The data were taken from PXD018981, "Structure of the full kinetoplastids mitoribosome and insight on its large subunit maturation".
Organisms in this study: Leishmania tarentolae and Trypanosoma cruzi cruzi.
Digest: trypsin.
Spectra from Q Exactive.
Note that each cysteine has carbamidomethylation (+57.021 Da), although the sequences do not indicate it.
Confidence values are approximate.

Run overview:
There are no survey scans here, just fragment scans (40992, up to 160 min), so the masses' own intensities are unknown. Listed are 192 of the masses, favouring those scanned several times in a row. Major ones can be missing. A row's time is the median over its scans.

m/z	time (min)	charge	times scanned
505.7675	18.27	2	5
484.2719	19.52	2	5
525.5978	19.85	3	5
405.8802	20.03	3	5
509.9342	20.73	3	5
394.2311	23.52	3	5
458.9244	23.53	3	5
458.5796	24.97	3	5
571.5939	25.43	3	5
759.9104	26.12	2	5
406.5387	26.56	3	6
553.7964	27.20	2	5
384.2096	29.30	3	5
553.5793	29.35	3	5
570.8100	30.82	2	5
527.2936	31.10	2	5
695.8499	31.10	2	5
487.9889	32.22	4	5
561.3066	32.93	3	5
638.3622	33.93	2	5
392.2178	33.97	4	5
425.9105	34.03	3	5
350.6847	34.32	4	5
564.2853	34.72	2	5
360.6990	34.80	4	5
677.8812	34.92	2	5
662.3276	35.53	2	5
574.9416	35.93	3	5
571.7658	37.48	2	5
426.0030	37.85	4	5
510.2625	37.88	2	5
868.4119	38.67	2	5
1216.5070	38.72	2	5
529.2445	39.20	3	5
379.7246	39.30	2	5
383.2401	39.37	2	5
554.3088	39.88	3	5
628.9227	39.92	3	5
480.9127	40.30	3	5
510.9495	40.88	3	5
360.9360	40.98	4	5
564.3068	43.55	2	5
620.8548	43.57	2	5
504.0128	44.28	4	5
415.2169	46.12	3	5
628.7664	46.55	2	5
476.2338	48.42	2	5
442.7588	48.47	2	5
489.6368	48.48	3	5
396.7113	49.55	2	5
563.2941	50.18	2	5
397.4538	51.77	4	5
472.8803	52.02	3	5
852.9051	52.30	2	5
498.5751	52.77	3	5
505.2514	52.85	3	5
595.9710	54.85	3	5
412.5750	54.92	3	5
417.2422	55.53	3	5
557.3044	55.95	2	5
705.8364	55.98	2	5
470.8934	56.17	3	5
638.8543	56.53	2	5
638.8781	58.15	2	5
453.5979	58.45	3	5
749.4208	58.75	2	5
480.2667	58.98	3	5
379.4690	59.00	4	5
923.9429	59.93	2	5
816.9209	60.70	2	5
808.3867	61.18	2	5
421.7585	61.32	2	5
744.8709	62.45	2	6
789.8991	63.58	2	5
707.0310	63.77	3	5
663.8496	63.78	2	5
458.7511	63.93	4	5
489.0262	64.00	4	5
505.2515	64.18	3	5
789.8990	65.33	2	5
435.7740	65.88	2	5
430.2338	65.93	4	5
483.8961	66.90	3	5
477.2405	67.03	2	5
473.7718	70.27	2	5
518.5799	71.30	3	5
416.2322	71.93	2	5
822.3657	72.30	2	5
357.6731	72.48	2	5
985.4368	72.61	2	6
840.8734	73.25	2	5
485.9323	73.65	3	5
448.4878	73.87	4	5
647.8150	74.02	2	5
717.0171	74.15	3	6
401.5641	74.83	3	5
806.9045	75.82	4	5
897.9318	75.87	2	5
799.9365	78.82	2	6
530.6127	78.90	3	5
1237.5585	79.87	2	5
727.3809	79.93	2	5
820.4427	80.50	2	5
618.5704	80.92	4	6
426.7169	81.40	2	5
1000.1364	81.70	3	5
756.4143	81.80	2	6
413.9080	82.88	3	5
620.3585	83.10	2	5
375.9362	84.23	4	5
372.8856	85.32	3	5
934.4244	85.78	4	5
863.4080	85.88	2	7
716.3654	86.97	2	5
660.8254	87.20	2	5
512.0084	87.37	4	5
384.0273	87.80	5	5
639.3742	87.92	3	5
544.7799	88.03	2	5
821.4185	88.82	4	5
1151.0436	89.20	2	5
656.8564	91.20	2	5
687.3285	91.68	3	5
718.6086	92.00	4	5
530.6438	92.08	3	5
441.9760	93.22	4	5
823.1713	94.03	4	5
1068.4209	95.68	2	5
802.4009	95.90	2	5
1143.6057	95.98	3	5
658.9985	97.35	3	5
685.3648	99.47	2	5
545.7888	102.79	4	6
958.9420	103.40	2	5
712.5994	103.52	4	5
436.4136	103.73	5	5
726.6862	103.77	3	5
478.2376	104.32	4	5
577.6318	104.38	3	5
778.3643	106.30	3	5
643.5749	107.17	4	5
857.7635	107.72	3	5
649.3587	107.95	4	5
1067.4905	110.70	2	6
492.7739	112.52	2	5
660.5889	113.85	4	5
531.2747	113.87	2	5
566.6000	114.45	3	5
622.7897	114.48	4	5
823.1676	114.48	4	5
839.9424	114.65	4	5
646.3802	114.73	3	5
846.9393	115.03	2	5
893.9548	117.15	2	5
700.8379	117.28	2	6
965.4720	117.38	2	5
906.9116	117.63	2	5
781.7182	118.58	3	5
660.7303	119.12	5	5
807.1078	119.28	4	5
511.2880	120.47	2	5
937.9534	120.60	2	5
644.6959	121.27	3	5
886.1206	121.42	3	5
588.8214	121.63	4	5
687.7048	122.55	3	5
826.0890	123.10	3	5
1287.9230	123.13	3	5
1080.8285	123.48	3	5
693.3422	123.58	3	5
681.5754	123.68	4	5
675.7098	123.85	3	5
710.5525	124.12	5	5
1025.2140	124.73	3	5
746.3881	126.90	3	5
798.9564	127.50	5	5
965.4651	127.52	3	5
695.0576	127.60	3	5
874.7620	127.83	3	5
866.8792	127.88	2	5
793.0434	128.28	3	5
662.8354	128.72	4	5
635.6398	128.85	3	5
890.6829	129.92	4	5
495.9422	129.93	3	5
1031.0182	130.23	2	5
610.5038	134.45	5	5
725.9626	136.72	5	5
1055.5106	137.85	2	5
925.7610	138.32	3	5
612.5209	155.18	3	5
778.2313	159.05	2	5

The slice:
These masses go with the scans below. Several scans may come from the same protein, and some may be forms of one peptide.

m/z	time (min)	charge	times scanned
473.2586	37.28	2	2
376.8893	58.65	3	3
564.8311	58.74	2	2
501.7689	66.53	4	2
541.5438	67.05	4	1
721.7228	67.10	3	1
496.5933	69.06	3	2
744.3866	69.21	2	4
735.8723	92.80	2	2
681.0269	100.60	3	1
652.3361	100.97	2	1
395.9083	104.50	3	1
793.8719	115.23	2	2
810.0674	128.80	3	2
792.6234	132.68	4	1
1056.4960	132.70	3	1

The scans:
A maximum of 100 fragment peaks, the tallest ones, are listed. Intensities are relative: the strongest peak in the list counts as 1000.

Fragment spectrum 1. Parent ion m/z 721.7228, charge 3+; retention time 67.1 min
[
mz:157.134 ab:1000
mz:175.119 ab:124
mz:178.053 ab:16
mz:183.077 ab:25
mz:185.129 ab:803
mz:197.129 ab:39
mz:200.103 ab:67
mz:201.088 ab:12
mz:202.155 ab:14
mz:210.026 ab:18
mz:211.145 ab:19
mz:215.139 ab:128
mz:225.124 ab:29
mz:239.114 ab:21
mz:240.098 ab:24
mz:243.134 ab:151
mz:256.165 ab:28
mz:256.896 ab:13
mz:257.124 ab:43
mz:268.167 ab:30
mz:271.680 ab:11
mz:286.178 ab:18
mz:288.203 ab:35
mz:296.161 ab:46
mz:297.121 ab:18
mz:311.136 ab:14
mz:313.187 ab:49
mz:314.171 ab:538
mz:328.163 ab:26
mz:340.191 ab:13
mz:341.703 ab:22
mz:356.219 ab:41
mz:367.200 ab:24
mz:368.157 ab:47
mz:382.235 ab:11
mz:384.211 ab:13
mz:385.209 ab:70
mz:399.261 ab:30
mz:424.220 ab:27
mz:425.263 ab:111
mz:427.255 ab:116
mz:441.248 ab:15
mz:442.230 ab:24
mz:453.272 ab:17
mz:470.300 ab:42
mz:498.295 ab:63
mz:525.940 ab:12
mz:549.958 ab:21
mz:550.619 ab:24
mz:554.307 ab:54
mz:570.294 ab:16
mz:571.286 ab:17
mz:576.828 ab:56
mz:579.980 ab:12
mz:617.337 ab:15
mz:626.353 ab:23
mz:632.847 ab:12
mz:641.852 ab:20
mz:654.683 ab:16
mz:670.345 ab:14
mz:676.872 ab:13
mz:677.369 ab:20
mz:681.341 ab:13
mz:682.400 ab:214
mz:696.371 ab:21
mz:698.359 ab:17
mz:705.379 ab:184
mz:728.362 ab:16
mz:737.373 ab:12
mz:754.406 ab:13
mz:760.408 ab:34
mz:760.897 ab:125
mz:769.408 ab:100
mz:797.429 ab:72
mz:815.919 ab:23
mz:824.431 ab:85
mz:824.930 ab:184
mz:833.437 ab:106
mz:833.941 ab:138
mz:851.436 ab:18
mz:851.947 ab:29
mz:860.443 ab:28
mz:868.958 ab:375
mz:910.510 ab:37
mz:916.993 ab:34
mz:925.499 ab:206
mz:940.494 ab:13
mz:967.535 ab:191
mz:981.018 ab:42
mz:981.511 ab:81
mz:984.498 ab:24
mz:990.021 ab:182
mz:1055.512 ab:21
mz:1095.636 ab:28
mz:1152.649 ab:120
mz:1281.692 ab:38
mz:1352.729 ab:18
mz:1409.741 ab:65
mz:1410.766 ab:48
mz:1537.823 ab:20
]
Top hit: ALELAQQGAEGKGLDKEHLR [almost certain]
Source protein: Ribosomal protein L22p/L17e (LtaPh_2208300, A0A640KFR6)
Assigned peaks: 157.134 a_2 | 185.129 b_2 | 314.171 b_3 | 868.958 y_16++ | 682.400 y_5 | 925.499 y_17++ | 967.535 y_8 | 824.930 y_15-NH3++ | 705.379 y_13++ | 990.021 y_18++ | 243.134 internal LE | 833.941 y_15++ isotope | 215.139 internal LE-CO | 760.897 y_14-NH3++ | 175.119 y_1 | 1152.649 y_10 | 427.255 b_4 | 425.263 y_3 | 833.437 y_15++ | 769.408 y_14++ | 824.431 y_15-H2O++ | 981.511 y_18-NH3++ | 797.429 y_6 | 200.103 internal AQ | 1409.741 y_13 | 498.295 b_5 | 576.828 y_10++ | 554.307 y_4 | 313.187 internal LAQ | 296.161 b_3-H2O | 257.124 internal QQ | 470.300 a_5 | 981.018 y_18-H2O++ | 356.219 internal LEL | 1281.692 y_11 | 910.510 y_7 | 288.203 y_2 | 916.993 y_17-NH3++ | 760.408 y_14-H2O++ | 399.261 a_4 | 225.124 internal LE-H2O | 860.443 y_16-NH3++ | 1095.636 y_9 | 328.163 internal AQQ | 183.077 internal AE-H2O | 442.230 internal ELAQ | 626.353 b_6 | 341.703 y_5++ | 696.371 y_13-H2O++ | 1537.823 y_14 | 677.369 y_12++ isotope | 286.178 a_3 | 1352.729 y_12 | 441.248 internal LAQQ | 617.337 y_17+++ | 676.872 y_12++ | 754.406 b_7 | 201.088 internal AE

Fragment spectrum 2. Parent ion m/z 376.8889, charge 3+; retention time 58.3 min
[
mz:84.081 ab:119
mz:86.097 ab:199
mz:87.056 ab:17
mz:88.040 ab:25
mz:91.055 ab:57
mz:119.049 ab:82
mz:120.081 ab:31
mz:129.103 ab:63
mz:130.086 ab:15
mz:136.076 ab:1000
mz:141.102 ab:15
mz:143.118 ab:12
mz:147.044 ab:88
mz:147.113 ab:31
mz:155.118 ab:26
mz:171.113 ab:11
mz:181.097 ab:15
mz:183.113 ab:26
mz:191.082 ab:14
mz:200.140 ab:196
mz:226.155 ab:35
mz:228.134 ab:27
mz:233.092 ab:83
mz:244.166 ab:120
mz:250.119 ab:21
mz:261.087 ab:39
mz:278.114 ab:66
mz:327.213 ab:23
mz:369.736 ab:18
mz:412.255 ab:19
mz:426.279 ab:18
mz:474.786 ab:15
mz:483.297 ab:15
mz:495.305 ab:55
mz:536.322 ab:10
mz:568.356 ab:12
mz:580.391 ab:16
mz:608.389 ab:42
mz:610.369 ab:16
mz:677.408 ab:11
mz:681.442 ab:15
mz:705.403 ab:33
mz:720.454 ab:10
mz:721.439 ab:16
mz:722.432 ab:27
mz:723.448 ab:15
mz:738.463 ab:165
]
Top hit: YNIGLRPAPK [almost certain]
Source protein: Ribosomal protein L22p/L17e (LtaPh_2208300, A0A640KFR6)
Assigned peaks: 136.076 imm. Y | 86.097 imm. L/I | 200.140 internal NI-CO | 738.463 y_7 | 244.166 y_2 | 84.081 imm. K-NH3 | 278.114 b_2 | 129.103 y_1-H2O | 261.087 b_2-NH3 | 226.155 y_2-H2O | 147.113 y_1 | 228.134 internal NI | 327.213 internal GLR | 250.119 a_2 | 412.255 y_4 | 426.279 y_8++ | 369.736 y_7++ | 87.056 imm. N | 721.439 y_7-NH3 | 130.086 y_1-NH3 | 681.442 y_6 | 483.297 y_9++ | 474.786 y_9-NH3++ | 143.118 internal IG-CO | 568.356 y_5 | 171.113 internal IG

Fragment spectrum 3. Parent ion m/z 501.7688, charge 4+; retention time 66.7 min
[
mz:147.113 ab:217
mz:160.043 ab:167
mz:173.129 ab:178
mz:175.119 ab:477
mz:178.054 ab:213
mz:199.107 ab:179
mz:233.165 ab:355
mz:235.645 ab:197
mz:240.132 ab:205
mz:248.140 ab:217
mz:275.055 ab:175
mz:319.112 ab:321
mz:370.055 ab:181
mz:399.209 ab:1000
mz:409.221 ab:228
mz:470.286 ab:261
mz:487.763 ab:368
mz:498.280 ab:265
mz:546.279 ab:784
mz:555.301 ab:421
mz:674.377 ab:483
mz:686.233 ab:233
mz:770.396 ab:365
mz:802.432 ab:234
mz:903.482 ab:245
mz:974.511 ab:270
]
Top hit: RQNVGSQFLATQKHYAR [almost certain]
Source protein: Ribosomal protein L22p/L17e (LtaPh_2208300, A0A640KFR6)
Assigned peaks: 399.209 b_3 | 546.279 y_4 | 674.377 y_5 | 175.119 y_1 | 555.301 b_5 | 487.763 y_8++ | 770.396 b_7 | 974.511 y_8 | 498.280 b_4 | 470.286 a_4 | 903.482 y_7 | 802.432 y_6 | 409.221 y_3

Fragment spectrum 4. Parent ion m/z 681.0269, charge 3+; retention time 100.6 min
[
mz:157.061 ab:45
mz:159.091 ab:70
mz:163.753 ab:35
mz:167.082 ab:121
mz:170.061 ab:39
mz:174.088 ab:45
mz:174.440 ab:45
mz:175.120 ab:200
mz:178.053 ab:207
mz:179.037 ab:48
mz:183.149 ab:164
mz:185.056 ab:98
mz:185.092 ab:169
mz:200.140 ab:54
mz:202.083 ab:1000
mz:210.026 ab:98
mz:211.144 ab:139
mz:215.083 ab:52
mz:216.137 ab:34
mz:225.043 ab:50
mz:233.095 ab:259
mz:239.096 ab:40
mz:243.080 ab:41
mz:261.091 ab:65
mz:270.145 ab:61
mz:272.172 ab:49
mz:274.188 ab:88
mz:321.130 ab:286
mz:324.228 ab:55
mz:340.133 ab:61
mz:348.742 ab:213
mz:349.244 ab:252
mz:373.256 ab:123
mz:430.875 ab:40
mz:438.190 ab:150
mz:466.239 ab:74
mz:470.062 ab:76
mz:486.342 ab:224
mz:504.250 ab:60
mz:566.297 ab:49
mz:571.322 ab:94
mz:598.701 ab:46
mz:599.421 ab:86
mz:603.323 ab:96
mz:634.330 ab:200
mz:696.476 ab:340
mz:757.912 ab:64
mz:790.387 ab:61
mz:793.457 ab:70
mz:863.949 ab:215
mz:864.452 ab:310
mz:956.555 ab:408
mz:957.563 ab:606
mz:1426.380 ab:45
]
Top hit: SNLPDVNRWEKVVNSQR [highly likely]
Source protein: Ribosomal protein L22p/L17e (LtaPh_2208300, A0A640KFR6)
Assigned peaks: 202.083 b_2 | 864.452 y_14++ isotope | 863.949 y_14++ | 175.120 y_1 | 185.056 b_2-NH3 | 603.323 y_5 | 159.091 imm. W | 757.912 y_12++ | 504.250 y_4 | 174.088 a_2

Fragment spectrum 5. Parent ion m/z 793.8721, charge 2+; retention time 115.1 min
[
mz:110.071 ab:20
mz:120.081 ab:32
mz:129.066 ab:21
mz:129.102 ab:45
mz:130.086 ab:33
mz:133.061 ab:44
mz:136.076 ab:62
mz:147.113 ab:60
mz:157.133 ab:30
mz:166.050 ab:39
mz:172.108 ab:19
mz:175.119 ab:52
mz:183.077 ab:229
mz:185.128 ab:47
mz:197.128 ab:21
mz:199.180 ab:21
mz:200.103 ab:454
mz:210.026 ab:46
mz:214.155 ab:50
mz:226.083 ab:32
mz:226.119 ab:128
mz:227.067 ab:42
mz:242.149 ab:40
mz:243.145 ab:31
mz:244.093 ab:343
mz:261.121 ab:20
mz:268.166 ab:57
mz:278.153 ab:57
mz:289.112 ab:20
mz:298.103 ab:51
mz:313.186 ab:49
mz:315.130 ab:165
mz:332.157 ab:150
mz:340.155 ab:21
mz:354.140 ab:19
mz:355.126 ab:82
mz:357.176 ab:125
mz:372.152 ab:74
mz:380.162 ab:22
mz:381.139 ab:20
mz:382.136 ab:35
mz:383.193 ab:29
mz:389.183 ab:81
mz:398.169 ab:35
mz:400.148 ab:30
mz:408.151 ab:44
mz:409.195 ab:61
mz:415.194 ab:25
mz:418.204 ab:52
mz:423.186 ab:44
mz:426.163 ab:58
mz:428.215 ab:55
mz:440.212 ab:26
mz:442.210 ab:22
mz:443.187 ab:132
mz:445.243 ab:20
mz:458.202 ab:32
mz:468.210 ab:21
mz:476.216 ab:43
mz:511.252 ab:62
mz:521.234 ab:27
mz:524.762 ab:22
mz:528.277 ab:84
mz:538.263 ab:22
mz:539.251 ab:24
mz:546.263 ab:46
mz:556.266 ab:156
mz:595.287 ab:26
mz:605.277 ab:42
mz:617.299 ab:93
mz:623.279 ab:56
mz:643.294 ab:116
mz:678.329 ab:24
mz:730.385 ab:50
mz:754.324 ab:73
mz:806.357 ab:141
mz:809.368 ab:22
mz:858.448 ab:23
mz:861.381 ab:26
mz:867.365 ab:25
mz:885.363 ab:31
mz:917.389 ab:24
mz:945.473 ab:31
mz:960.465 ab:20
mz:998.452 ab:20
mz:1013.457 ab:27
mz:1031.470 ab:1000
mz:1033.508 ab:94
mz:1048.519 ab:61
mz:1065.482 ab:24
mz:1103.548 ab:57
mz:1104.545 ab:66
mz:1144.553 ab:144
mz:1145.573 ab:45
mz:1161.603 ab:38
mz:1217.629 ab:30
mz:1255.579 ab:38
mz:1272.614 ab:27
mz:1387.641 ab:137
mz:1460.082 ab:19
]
Top hit: AQDQLPQYSFMMK [almost certain]
Source protein: Ribosomal protein L22p/L17e (LtaPh_2208300, A0A640KFR6)
Assigned peaks: 1031.470 b_9 | 200.103 b_2 | 244.093 internal QD | 183.077 b_2-NH3 | 315.130 b_3 | 1144.553 y_9 | 806.357 y_6 | 1387.641 y_11 | 443.187 b_4 | 226.119 internal PQ | 357.176 internal DQL | 643.294 y_5 | 389.183 internal PQY | 372.152 internal QDQ | 754.324 internal PQYSFM | 136.076 imm. Y | 409.195 y_3 | 147.113 y_1 | 426.163 b_4-NH3 | 278.153 y_2 | 623.279 internal PQYSF | 298.103 b_3-NH3 | 129.102 y_1-H2O | 476.216 internal PQYS | 1255.579 y_10-NH3 | 398.169 internal YSF | 130.086 y_1-NH3 | 120.081 imm. F | 1272.614 y_10 | 415.194 a_4 | 539.251 b_5-NH3 | 917.389 y_7-NH3 | 538.263 b_5-H2O | 380.162 internal YSF-H2O | 172.108 a_2
Apparently also in the isolation window: QIGAHGGADAVALIASSQIAQNER, charge 3, m/z 793.08; its peaks: 175.119 y_1 | 242.149 b_2 | 418.204 y_3 | 546.263 y_4 | 617.299 y_5 | 730.385 y_6 | 858.448 y_7 | 945.473 y_8 | 1048.519 b_12 | 1103.548 y_10 | 1161.603 b_13

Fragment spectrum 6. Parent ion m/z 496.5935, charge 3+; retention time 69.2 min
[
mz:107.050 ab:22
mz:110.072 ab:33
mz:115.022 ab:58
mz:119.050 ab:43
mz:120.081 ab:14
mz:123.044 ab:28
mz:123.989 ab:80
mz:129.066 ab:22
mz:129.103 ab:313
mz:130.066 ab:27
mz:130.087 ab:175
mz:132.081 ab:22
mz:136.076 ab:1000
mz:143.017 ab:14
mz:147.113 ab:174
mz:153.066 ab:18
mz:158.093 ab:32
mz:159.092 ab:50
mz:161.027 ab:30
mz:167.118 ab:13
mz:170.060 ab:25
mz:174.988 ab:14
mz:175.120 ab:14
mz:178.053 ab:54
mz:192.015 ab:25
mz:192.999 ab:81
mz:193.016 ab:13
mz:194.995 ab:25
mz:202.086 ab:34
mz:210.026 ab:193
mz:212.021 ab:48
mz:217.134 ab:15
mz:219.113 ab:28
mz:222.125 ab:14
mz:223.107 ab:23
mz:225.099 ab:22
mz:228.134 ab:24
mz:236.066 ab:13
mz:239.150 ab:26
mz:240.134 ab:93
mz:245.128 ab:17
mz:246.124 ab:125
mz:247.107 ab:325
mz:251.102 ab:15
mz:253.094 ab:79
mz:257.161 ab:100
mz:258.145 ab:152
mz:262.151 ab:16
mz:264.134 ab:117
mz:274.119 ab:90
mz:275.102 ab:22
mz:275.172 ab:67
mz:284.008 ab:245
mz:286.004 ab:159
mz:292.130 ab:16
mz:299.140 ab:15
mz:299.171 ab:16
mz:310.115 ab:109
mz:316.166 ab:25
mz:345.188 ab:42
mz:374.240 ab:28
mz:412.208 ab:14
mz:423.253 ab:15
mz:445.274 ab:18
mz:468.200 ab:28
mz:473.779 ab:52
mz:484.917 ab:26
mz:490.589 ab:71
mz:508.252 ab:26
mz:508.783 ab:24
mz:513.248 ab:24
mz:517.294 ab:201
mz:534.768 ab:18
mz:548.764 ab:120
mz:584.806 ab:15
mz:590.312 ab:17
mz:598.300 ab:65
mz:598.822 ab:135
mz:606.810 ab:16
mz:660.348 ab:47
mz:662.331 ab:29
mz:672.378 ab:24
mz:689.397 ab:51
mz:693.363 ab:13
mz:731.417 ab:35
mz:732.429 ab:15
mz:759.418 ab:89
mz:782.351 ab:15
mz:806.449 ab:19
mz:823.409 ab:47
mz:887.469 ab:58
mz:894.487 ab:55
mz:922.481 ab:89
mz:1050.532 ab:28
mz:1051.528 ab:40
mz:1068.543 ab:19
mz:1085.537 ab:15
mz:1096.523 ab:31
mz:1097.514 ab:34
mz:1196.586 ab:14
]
Top hit: QYYSTRPFAVQK [almost certain]
Source protein: Ribosomal protein L22p/L17e (LtaPh_2208300, A0A640KFR6)
Assigned peaks: 136.076 imm. Y | 129.103 y_1-H2O | 517.294 y_9++ | 130.087 y_1-NH3 | 147.113 y_1 | 258.145 y_2-NH3 | 598.822 y_10++ | 548.764 b_9-H2O++ | 264.134 a_2 | 257.161 y_2-H2O | 274.119 b_2-H2O | 490.589 prec-H2O+++ | 275.172 y_2 | 598.300 b_10-H2O++ | 473.779 y_8++ | 689.397 y_6 | 345.188 internal STR | 1097.514 b_9-NH3 | 1096.523 b_9-H2O | 662.331 b_11-H2O++ | 374.240 y_3 | 219.113 internal FA | 508.252 internal YSTR | 316.166 internal PFA | 228.134 internal VQ | 513.248 b_8-H2O++ | 672.378 y_6-NH3 | 508.783 y_9-NH3++ | 223.107 internal YS-CO | 275.102 b_2-NH3 | 445.274 y_4 | 590.312 y_10-NH3++ | 245.128 internal PF | 292.130 b_2 | 299.171 internal AVQ | 217.134 internal PF-CO | 782.351 b_6-NH3 | 251.102 internal YS | 423.253 y_7++ | 120.081 imm. F

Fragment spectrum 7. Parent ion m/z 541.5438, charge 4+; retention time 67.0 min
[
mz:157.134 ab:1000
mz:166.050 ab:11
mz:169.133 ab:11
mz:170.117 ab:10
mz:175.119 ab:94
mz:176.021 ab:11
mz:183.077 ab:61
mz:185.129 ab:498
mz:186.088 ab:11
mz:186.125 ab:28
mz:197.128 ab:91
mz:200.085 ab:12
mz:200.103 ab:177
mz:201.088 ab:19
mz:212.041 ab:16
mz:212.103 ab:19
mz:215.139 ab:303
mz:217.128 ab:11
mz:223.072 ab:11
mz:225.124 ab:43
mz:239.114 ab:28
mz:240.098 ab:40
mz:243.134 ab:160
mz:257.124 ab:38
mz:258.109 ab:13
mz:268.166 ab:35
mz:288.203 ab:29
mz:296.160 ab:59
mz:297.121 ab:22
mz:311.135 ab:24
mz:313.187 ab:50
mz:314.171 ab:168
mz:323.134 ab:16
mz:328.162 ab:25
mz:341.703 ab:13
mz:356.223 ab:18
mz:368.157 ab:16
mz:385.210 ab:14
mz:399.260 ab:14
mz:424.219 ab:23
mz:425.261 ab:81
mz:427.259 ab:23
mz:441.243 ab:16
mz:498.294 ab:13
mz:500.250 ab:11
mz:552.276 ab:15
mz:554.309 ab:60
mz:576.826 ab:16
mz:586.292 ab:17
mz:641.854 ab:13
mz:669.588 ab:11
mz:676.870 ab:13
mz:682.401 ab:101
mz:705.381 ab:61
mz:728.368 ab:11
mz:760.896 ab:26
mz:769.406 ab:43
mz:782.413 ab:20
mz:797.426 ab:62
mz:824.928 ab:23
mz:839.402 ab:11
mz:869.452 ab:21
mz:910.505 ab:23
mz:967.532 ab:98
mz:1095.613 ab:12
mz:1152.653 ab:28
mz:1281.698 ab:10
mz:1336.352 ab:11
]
The same neutral mass as scan 1, at another charge and at about the same time. The peaks in common include scan 1's y_8, y_9, y_10, y_10++, y_11, y_12++, y_13++ and y_14++.
Top hit: ALELAQQGAEGKGLDKEHLR [almost certain]
Source protein: Ribosomal protein L22p/L17e (LtaPh_2208300, A0A640KFR6)
Assigned peaks: 157.134 a_2 | 185.129 b_2 | 215.139 internal LE-CO | 200.103 internal AQ | 314.171 b_3 | 243.134 internal LE | 682.401 y_5 | 967.532 y_8 | 175.119 y_1 | 425.261 y_3 | 797.426 y_6 | 183.077 internal AE-H2O | 705.381 y_13++ | 554.309 y_4 | 296.160 b_3-H2O | 313.187 internal LAQ | 225.124 internal LE-H2O | 769.406 y_14++ | 240.098 internal GAE-H2O | 257.124 internal QQ | 288.203 y_2 | 186.125 internal GK | 1152.653 y_10 | 760.896 y_14-NH3++ | 328.162 internal AQQ | 824.928 y_15-NH3++ | 427.259 b_4 | 910.505 y_7 | 201.088 internal AE | 441.243 internal LAQQ | 576.826 y_10++ | 399.260 a_4 | 258.109 internal GAE | 341.703 y_5++ | 498.294 b_5 | 676.870 y_12++ | 1095.613 y_9 | 186.088 internal QG | 1281.698 y_11

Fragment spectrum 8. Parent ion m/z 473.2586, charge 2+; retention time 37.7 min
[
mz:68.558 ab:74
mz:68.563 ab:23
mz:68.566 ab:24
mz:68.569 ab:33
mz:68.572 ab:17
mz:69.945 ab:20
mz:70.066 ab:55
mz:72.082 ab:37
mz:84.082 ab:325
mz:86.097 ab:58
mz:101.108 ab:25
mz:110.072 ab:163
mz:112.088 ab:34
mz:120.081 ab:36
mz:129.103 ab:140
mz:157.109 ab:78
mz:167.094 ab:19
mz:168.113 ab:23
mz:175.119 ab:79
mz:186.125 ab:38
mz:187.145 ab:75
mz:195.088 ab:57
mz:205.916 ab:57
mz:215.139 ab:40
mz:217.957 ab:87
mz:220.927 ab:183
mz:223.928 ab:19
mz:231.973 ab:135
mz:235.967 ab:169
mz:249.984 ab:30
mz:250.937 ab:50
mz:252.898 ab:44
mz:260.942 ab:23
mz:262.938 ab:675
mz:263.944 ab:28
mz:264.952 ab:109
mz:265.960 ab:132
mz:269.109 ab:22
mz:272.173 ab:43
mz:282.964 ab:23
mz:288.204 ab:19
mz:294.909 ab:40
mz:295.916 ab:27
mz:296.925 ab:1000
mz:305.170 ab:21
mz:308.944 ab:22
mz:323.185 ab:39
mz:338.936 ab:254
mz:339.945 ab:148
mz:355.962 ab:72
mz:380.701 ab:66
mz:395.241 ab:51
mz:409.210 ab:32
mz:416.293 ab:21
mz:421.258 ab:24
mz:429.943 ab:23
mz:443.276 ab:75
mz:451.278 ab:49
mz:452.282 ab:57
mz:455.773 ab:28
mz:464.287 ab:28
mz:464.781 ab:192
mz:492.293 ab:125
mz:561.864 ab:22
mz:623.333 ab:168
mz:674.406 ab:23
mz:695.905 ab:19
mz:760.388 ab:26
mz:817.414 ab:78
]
Top hit: KGHMAVFR [almost certain]
Source protein: Ribosomal protein L22p/L17e (LtaPh_2208300, A0A640KFR6)
Assigned peaks: 84.082 imm. K-NH3 | 623.333 y_5 | 110.072 imm. H | 492.293 y_4 | 175.119 y_1 | 157.109 y_1-H2O | 817.414 y_7 | 380.701 y_6++ | 323.185 b_3 | 186.125 b_2 | 72.082 imm. V | 120.081 imm. F | 112.088 imm. R-NH3 | 409.210 y_7++ | 760.388 y_6 | 101.108 a_1 | 421.258 y_3 | 168.113 b_2-H2O | 305.170 b_3-H2O

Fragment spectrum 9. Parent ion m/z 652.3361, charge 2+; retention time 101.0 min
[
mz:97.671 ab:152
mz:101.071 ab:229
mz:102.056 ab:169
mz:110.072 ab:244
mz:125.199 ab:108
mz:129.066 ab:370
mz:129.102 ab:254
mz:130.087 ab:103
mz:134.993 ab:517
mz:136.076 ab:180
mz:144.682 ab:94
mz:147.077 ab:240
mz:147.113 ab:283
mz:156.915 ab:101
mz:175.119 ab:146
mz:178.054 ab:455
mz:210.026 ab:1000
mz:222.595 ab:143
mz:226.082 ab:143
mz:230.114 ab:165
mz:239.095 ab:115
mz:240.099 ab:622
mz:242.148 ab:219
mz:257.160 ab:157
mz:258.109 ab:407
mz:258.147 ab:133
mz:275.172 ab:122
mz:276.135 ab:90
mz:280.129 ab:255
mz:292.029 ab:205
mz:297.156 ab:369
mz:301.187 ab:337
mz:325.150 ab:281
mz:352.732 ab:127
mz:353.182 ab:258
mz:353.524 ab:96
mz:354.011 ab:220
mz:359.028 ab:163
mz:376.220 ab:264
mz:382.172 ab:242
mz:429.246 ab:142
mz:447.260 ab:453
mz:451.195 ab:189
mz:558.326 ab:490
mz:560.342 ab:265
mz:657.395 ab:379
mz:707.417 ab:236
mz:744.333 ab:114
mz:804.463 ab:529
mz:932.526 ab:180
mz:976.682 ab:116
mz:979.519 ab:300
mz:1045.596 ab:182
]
Top hit: (-17.03)-QNVGSQFLATQK [almost certain]
Source protein: Ribosomal protein L22p/L17e (LtaPh_2208300, A0A640KFR6)
Assigned peaks: 447.260 y_4 | 297.156 a_3 | 979.519 y_9 | 147.113 y_1 | 325.150 b_3 | 560.342 y_5 | 376.220 y_3 | 129.102 y_1-H2O | 382.172 b_4 | 707.417 y_6 | 101.071 imm. Q | 451.195 b_5-H2O | 257.160 y_2-H2O | 226.082 b_2 | 429.246 y_4-H2O | 258.147 y_2-NH3 | 275.172 y_2 | 744.333 b_7 | 130.087 y_1-NH3
Apparently also in the isolation window: EQLQFVGSIGPK, charge 2, m/z 651.86; its peaks: 258.109 b_2 | 301.187 y_3 | 558.326 y_6 | 657.395 y_7 | 804.463 y_8 | 932.526 y_9

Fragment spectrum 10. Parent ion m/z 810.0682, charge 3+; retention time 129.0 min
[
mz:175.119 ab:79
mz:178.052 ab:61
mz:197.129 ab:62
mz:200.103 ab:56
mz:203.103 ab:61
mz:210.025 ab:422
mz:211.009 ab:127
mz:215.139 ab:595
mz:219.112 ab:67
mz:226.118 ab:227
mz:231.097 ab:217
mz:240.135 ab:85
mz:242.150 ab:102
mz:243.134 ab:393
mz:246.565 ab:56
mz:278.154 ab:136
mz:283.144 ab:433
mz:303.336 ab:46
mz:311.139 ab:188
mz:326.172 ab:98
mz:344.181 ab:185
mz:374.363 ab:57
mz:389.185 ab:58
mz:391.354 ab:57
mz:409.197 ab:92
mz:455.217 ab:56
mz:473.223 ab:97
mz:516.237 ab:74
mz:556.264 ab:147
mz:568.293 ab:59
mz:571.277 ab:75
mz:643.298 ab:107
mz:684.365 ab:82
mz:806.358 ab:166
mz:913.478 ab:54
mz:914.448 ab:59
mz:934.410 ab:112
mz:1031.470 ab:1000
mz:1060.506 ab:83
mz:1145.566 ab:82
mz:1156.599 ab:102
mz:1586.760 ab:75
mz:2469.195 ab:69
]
Against scan 5, this peptide measures about 841.45 Da heavier. Recurring here: scan 5's y_2, y_3, y_5 and y_6. Moved by the same mass: scan 5's b_3 to 1156.599 (b_10 here).
Top hit: LETELQKAQDQLPQYSFMMK [almost certain]
Source protein: Ribosomal protein L22p/L17e (LtaPh_2208300, A0A640KFR6)
Assigned peaks: 1031.470 y_8 | 215.139 a_2 | 243.134 b_2 | 226.118 internal PQ | 231.097 internal ET | 344.181 b_3 | 806.358 y_6 | 556.264 y_4 | 278.154 y_2 | 934.410 y_7 | 643.298 y_5 | 1156.599 b_10 | 242.150 internal LQ | 326.172 b_3-H2O | 473.223 b_4 | 409.197 y_3 | 1586.760 y_13 | 516.237 y_8++ | 203.103 internal ET-CO | 568.293 b_5-H2O | 389.185 internal PQY | 200.103 internal AQ | 455.217 b_4-H2O

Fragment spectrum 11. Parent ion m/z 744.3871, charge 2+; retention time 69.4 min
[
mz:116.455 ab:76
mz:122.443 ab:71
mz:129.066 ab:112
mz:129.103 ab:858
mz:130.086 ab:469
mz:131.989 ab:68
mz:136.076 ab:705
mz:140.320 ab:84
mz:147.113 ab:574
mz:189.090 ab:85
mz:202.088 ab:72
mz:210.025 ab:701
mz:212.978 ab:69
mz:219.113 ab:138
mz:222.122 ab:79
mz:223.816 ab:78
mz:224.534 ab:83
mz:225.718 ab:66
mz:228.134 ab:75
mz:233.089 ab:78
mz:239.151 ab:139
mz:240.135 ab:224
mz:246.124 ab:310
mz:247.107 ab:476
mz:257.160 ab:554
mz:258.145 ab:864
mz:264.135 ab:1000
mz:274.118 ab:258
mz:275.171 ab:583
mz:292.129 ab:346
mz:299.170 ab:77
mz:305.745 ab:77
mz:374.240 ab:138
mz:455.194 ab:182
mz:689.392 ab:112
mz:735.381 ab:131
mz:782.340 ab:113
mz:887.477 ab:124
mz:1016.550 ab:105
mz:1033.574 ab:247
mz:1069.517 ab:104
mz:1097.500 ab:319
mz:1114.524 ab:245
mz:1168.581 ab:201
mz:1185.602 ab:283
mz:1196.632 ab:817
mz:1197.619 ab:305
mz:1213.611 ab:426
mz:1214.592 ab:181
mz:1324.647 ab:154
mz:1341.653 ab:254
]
The same neutral mass as scan 6, at another charge and at about the same time. Shared peaks include that scan's b_2, y_1, y_2, y_3 and y_6.
Top hit: QYYSTRPFAVQK [almost certain]
Source protein: Ribosomal protein L22p/L17e (LtaPh_2208300, A0A640KFR6)
Assigned peaks: 264.135 a_2 | 258.145 y_2-NH3 | 129.103 y_1-H2O | 1196.632 y_10 | 136.076 imm. Y | 275.171 y_2 | 147.113 y_1 | 257.160 y_2-H2O | 130.086 y_1-NH3 | 1213.611 b_10 | 292.129 b_2 | 1097.500 b_9-NH3 | 1185.602 a_10 | 274.118 b_2-H2O | 1341.653 b_11 | 1033.574 y_9 | 1114.524 b_9 | 455.194 b_3 | 1324.647 b_11-NH3 | 374.240 y_3 | 219.113 internal FA | 735.381 prec-H2O++ | 782.340 b_6-NH3 | 689.392 y_6 | 1016.550 y_9-NH3 | 299.170 internal AVQ | 228.134 internal VQ

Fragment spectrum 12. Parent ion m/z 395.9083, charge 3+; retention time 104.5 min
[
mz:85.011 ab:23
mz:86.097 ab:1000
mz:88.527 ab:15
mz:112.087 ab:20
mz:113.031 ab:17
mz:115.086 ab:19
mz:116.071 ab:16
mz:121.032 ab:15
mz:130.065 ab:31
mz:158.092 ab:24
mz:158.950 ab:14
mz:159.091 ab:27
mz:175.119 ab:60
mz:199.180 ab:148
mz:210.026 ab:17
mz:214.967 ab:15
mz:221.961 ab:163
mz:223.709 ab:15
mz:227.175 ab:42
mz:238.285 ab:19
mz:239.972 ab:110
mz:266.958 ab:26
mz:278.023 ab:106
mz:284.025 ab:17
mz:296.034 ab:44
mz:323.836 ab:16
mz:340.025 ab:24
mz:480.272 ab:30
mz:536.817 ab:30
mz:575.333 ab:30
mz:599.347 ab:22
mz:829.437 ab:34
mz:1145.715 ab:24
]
Top hit: ILLDRTLWR [almost certain]
Source protein: Ribosomal protein L22p/L17e (LtaPh_2208300, A0A640KFR6)
Assigned peaks: 86.097 imm. L/I | 199.180 a_2 | 175.119 y_1 | 227.175 b_2 | 829.437 y_6-NH3 | 575.333 y_4 | 480.272 y_7++ | 536.817 y_8++ | 159.091 imm. W | 158.092 y_1-NH3 | 112.087 imm. R-NH3

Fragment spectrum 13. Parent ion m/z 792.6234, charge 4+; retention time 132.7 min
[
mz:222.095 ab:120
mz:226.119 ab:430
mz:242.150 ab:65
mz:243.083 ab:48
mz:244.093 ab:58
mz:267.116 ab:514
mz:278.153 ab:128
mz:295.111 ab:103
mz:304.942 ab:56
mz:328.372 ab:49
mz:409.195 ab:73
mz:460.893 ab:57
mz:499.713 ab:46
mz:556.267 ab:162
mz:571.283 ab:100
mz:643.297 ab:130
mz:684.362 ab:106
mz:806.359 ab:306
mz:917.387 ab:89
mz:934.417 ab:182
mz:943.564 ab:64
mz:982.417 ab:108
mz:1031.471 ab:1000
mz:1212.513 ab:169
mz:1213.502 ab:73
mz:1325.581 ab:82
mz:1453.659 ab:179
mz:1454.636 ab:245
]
Compared with scan 10, the neutral mass is about 739.28 Da heavier. Shared peaks include scan 10's y_2, y_3, y_4, y_5, y_6, y_7 and y_8. Moved by the same mass: scan 10's b_2 to 982.417 (b_7 here), b_4 to 1212.513 (b_9 here).
Top hit: MYCERLETELQKAQDQLPQYSFMMK [almost certain]
Source protein: Ribosomal protein L22p/L17e (LtaPh_2208300, A0A640KFR6)
Assigned peaks: 1031.471 y_8 | 267.116 a_2 | 226.119 internal PQ | 806.359 y_6 | 934.417 y_7 | 1453.659 b_11 | 1212.513 b_9 | 556.267 y_4 | 643.297 y_5 | 278.153 y_2 | 982.417 b_7 | 295.111 b_2 | 917.387 y_7-NH3 | 1325.581 b_10 | 409.195 y_3 | 242.150 internal LQ | 244.093 internal QD

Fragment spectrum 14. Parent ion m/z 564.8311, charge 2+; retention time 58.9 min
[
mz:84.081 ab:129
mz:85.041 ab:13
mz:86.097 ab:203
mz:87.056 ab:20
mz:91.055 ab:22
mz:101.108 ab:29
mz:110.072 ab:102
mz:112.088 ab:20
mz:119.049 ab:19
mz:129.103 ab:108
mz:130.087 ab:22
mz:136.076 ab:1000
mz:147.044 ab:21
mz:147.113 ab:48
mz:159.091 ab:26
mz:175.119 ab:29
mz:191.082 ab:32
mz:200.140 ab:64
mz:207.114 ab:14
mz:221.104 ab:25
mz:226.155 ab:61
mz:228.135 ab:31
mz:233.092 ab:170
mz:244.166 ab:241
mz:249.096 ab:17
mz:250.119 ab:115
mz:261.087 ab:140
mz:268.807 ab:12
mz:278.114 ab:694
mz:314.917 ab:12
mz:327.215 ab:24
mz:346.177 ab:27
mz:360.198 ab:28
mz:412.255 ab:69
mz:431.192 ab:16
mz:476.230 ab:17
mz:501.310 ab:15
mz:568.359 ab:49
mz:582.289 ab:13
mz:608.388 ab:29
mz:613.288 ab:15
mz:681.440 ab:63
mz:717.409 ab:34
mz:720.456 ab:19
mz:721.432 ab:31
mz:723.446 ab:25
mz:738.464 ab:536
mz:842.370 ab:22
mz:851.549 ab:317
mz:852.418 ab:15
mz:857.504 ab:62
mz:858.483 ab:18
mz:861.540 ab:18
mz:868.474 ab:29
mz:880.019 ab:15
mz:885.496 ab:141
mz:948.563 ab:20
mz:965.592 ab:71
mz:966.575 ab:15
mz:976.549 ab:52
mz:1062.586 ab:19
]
The same neutral mass as scan 2, at another charge. Recurring here: scan 2's b_2, y_1, y_2, y_4, y_5, y_6 and y_7.
Top hit: YNIGLRPAPK [almost certain]
Source protein: Ribosomal protein L22p/L17e (LtaPh_2208300, A0A640KFR6)
Assigned peaks: 136.076 imm. Y | 278.114 b_2 | 738.464 y_7 | 851.549 y_8 | 244.166 y_2 | 86.097 imm. L/I | 885.496 b_8 | 261.087 b_2-NH3 | 84.081 imm. K-NH3 | 250.119 a_2 | 129.103 y_1-H2O | 965.592 y_9 | 412.255 y_4 | 200.140 internal NI-CO | 681.440 y_6 | 857.504 a_8 | 226.155 y_2-H2O | 568.359 y_5 | 147.113 y_1 | 717.409 b_6 | 721.432 y_7-NH3 | 228.135 internal NI | 101.108 imm. K | 868.474 b_8-NH3 | 327.215 internal GLR | 130.087 y_1-NH3 | 948.563 y_9-NH3 | 112.088 imm. R-NH3 | 87.056 imm. N | 431.192 b_4-NH3

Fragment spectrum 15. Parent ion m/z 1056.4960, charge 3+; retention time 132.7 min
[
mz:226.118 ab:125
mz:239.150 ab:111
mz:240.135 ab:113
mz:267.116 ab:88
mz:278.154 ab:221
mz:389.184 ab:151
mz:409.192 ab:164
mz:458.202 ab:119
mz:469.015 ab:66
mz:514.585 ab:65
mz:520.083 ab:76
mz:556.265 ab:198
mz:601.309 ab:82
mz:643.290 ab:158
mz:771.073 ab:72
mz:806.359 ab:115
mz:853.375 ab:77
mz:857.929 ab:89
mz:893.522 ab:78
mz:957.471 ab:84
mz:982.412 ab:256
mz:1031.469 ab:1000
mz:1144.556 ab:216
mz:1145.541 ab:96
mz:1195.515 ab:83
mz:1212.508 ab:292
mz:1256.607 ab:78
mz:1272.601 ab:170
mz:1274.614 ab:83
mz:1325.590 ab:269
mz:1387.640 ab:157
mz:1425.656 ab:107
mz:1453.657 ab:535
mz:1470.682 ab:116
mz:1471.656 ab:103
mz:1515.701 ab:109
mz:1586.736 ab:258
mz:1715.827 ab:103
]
Same neutral mass as scan 13, in a different charge state and at about the same time. The peaks in common include scan 13's b_10, b_11, y_2, y_3, y_4, y_5, y_6 and y_8.
Top hit: MYCERLETELQKAQDQLPQYSFMMK [almost certain]
Source protein: Ribosomal protein L22p/L17e (LtaPh_2208300, A0A640KFR6)
Assigned peaks: 1031.469 y_8 | 1453.657 b_11 | 1212.508 b_9 | 1325.590 b_10 | 1586.736 y_13 | 982.412 b_7 | 278.154 y_2 | 1144.556 y_9 | 556.265 y_4 | 1272.601 y_10 | 409.192 y_3 | 643.290 y_5 | 1387.640 y_11 | 389.184 internal PQY | 226.118 internal PQ | 806.359 y_6 | 1515.701 y_12 | 1425.656 a_11 | 857.929 y_14++ | 267.116 a_2 | 853.375 b_6

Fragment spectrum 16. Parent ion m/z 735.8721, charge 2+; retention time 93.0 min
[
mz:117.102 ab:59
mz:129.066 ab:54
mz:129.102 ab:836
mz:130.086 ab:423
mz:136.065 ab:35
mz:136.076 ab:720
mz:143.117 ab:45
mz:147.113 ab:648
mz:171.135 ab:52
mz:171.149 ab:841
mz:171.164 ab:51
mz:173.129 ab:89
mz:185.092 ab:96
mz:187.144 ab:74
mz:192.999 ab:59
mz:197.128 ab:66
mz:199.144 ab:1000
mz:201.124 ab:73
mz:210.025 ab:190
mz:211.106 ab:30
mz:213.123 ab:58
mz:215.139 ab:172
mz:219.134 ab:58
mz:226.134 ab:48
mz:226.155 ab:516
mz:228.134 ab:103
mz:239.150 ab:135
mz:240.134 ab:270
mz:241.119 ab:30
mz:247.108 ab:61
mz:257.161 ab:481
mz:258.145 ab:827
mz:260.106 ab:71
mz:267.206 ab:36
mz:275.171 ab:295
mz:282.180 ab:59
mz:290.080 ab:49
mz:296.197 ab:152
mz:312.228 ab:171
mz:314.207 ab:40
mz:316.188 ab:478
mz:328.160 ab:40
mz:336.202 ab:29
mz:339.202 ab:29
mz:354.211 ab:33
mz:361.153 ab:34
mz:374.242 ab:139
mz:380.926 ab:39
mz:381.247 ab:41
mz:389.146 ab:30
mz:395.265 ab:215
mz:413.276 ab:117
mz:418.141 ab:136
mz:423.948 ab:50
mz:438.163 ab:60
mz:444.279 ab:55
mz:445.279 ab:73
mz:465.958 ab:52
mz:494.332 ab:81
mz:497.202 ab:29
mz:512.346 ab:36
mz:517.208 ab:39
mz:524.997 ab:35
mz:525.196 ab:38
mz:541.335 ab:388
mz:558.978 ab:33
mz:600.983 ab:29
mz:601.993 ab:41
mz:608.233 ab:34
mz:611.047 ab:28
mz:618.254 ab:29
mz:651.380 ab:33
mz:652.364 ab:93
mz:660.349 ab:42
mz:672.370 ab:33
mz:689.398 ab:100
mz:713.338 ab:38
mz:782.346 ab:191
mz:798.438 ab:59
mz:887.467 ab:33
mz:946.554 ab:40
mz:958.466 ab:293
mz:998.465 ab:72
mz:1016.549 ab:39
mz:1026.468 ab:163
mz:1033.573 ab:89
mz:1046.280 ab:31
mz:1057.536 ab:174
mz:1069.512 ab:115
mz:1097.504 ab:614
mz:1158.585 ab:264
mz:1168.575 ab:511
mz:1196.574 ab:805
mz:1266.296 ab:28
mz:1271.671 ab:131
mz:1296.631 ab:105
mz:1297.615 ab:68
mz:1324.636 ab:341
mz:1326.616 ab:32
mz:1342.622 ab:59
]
Against scan 6, this peptide measures about 17.03 Da lighter. Recurring here: that scan's y_1, y_2, y_3, y_4 and y_6.
Top hit: (-17.03)-QYYSTRPFAVQK [almost certain]
Source protein: Ribosomal protein L22p/L17e (LtaPh_2208300, A0A640KFR6)
Assigned peaks: 129.102 y_1-H2O | 258.145 y_2-NH3 | 1196.574 b_10 | 136.076 imm. Y | 147.113 y_1 | 1097.504 b_9 | 1168.575 a_10 | 257.161 y_2-H2O | 130.086 y_1-NH3 | 1324.636 b_11 | 275.171 y_2 | 782.346 b_6 | 1026.468 b_8 | 374.242 y_3 | 1069.512 a_9 | 1296.631 a_11 | 689.398 y_6 | 1033.573 y_9 | 445.279 y_4 | 247.108 a_2 | 438.163 b_3 | 946.554 y_8 | 1016.549 y_9-NH3 | 525.196 b_4 | 608.233 b_5-H2O | 672.370 y_6-NH3 | 497.202 a_4
Apparently also in the isolation window: VVLTVCEQPKPSI, charge 2, m/z 735.41; its peaks: 199.144 b_2 | 219.134 y_2 | 312.228 b_3 | 316.188 y_3 | 413.276 b_4 | 444.279 y_4 | 512.346 b_5 | 541.335 y_5 | 798.438 y_7 | 958.466 y_8 | 1057.536 y_9 | 1158.585 y_10 | 1271.671 y_11

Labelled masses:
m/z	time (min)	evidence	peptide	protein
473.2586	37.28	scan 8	KGHMAVFR	Ribosomal protein L22p/L17e (A0A640KFR6)
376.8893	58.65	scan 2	YNIGLRPAPK	Ribosomal protein L22p/L17e (A0A640KFR6)
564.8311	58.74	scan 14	YNIGLRPAPK	Ribosomal protein L22p/L17e (A0A640KFR6)
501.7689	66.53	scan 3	RQNVGSQFLATQKHYAR	Ribosomal protein L22p/L17e (A0A640KFR6)
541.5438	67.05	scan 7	ALELAQQGAEGKGLDKEHLR	Ribosomal protein L22p/L17e (A0A640KFR6)
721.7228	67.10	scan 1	ALELAQQGAEGKGLDKEHLR	Ribosomal protein L22p/L17e (A0A640KFR6)
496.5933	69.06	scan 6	QYYSTRPFAVQK	Ribosomal protein L22p/L17e (A0A640KFR6)
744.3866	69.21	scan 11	QYYSTRPFAVQK	Ribosomal protein L22p/L17e (A0A640KFR6)
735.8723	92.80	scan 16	(-17.03)-QYYSTRPFAVQK	Ribosomal protein L22p/L17e (A0A640KFR6)
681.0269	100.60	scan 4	SNLPDVNRWEKVVNSQR	Ribosomal protein L22p/L17e (A0A640KFR6)
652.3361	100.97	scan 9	(-17.03)-QNVGSQFLATQK	Ribosomal protein L22p/L17e (A0A640KFR6)
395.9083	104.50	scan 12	ILLDRTLWR	Ribosomal protein L22p/L17e (A0A640KFR6)
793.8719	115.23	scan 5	AQDQLPQYSFMMK	Ribosomal protein L22p/L17e (A0A640KFR6)
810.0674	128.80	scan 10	LETELQKAQDQLPQYSFMMK	Ribosomal protein L22p/L17e (A0A640KFR6)
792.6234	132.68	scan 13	MYCERLETELQKAQDQLPQYSFMMK	Ribosomal protein L22p/L17e (A0A640KFR6)
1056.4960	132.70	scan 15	MYCERLETELQKAQDQLPQYSFMMK	Ribosomal protein L22p/L17e (A0A640KFR6)

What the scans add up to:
- Scans 1, 2, 3, 4, 5, 6, 7, 8, 9, 10, 11, 12, 13, 14, 15 and 16: 11 peptides of Ribosomal protein L22p/L17e (LtaPh_2208300, A0A640KFR6). These scans cover residues 8-34, 41-52, 60-68, 75-91, 113-137 and 171-198 of its 279 residues.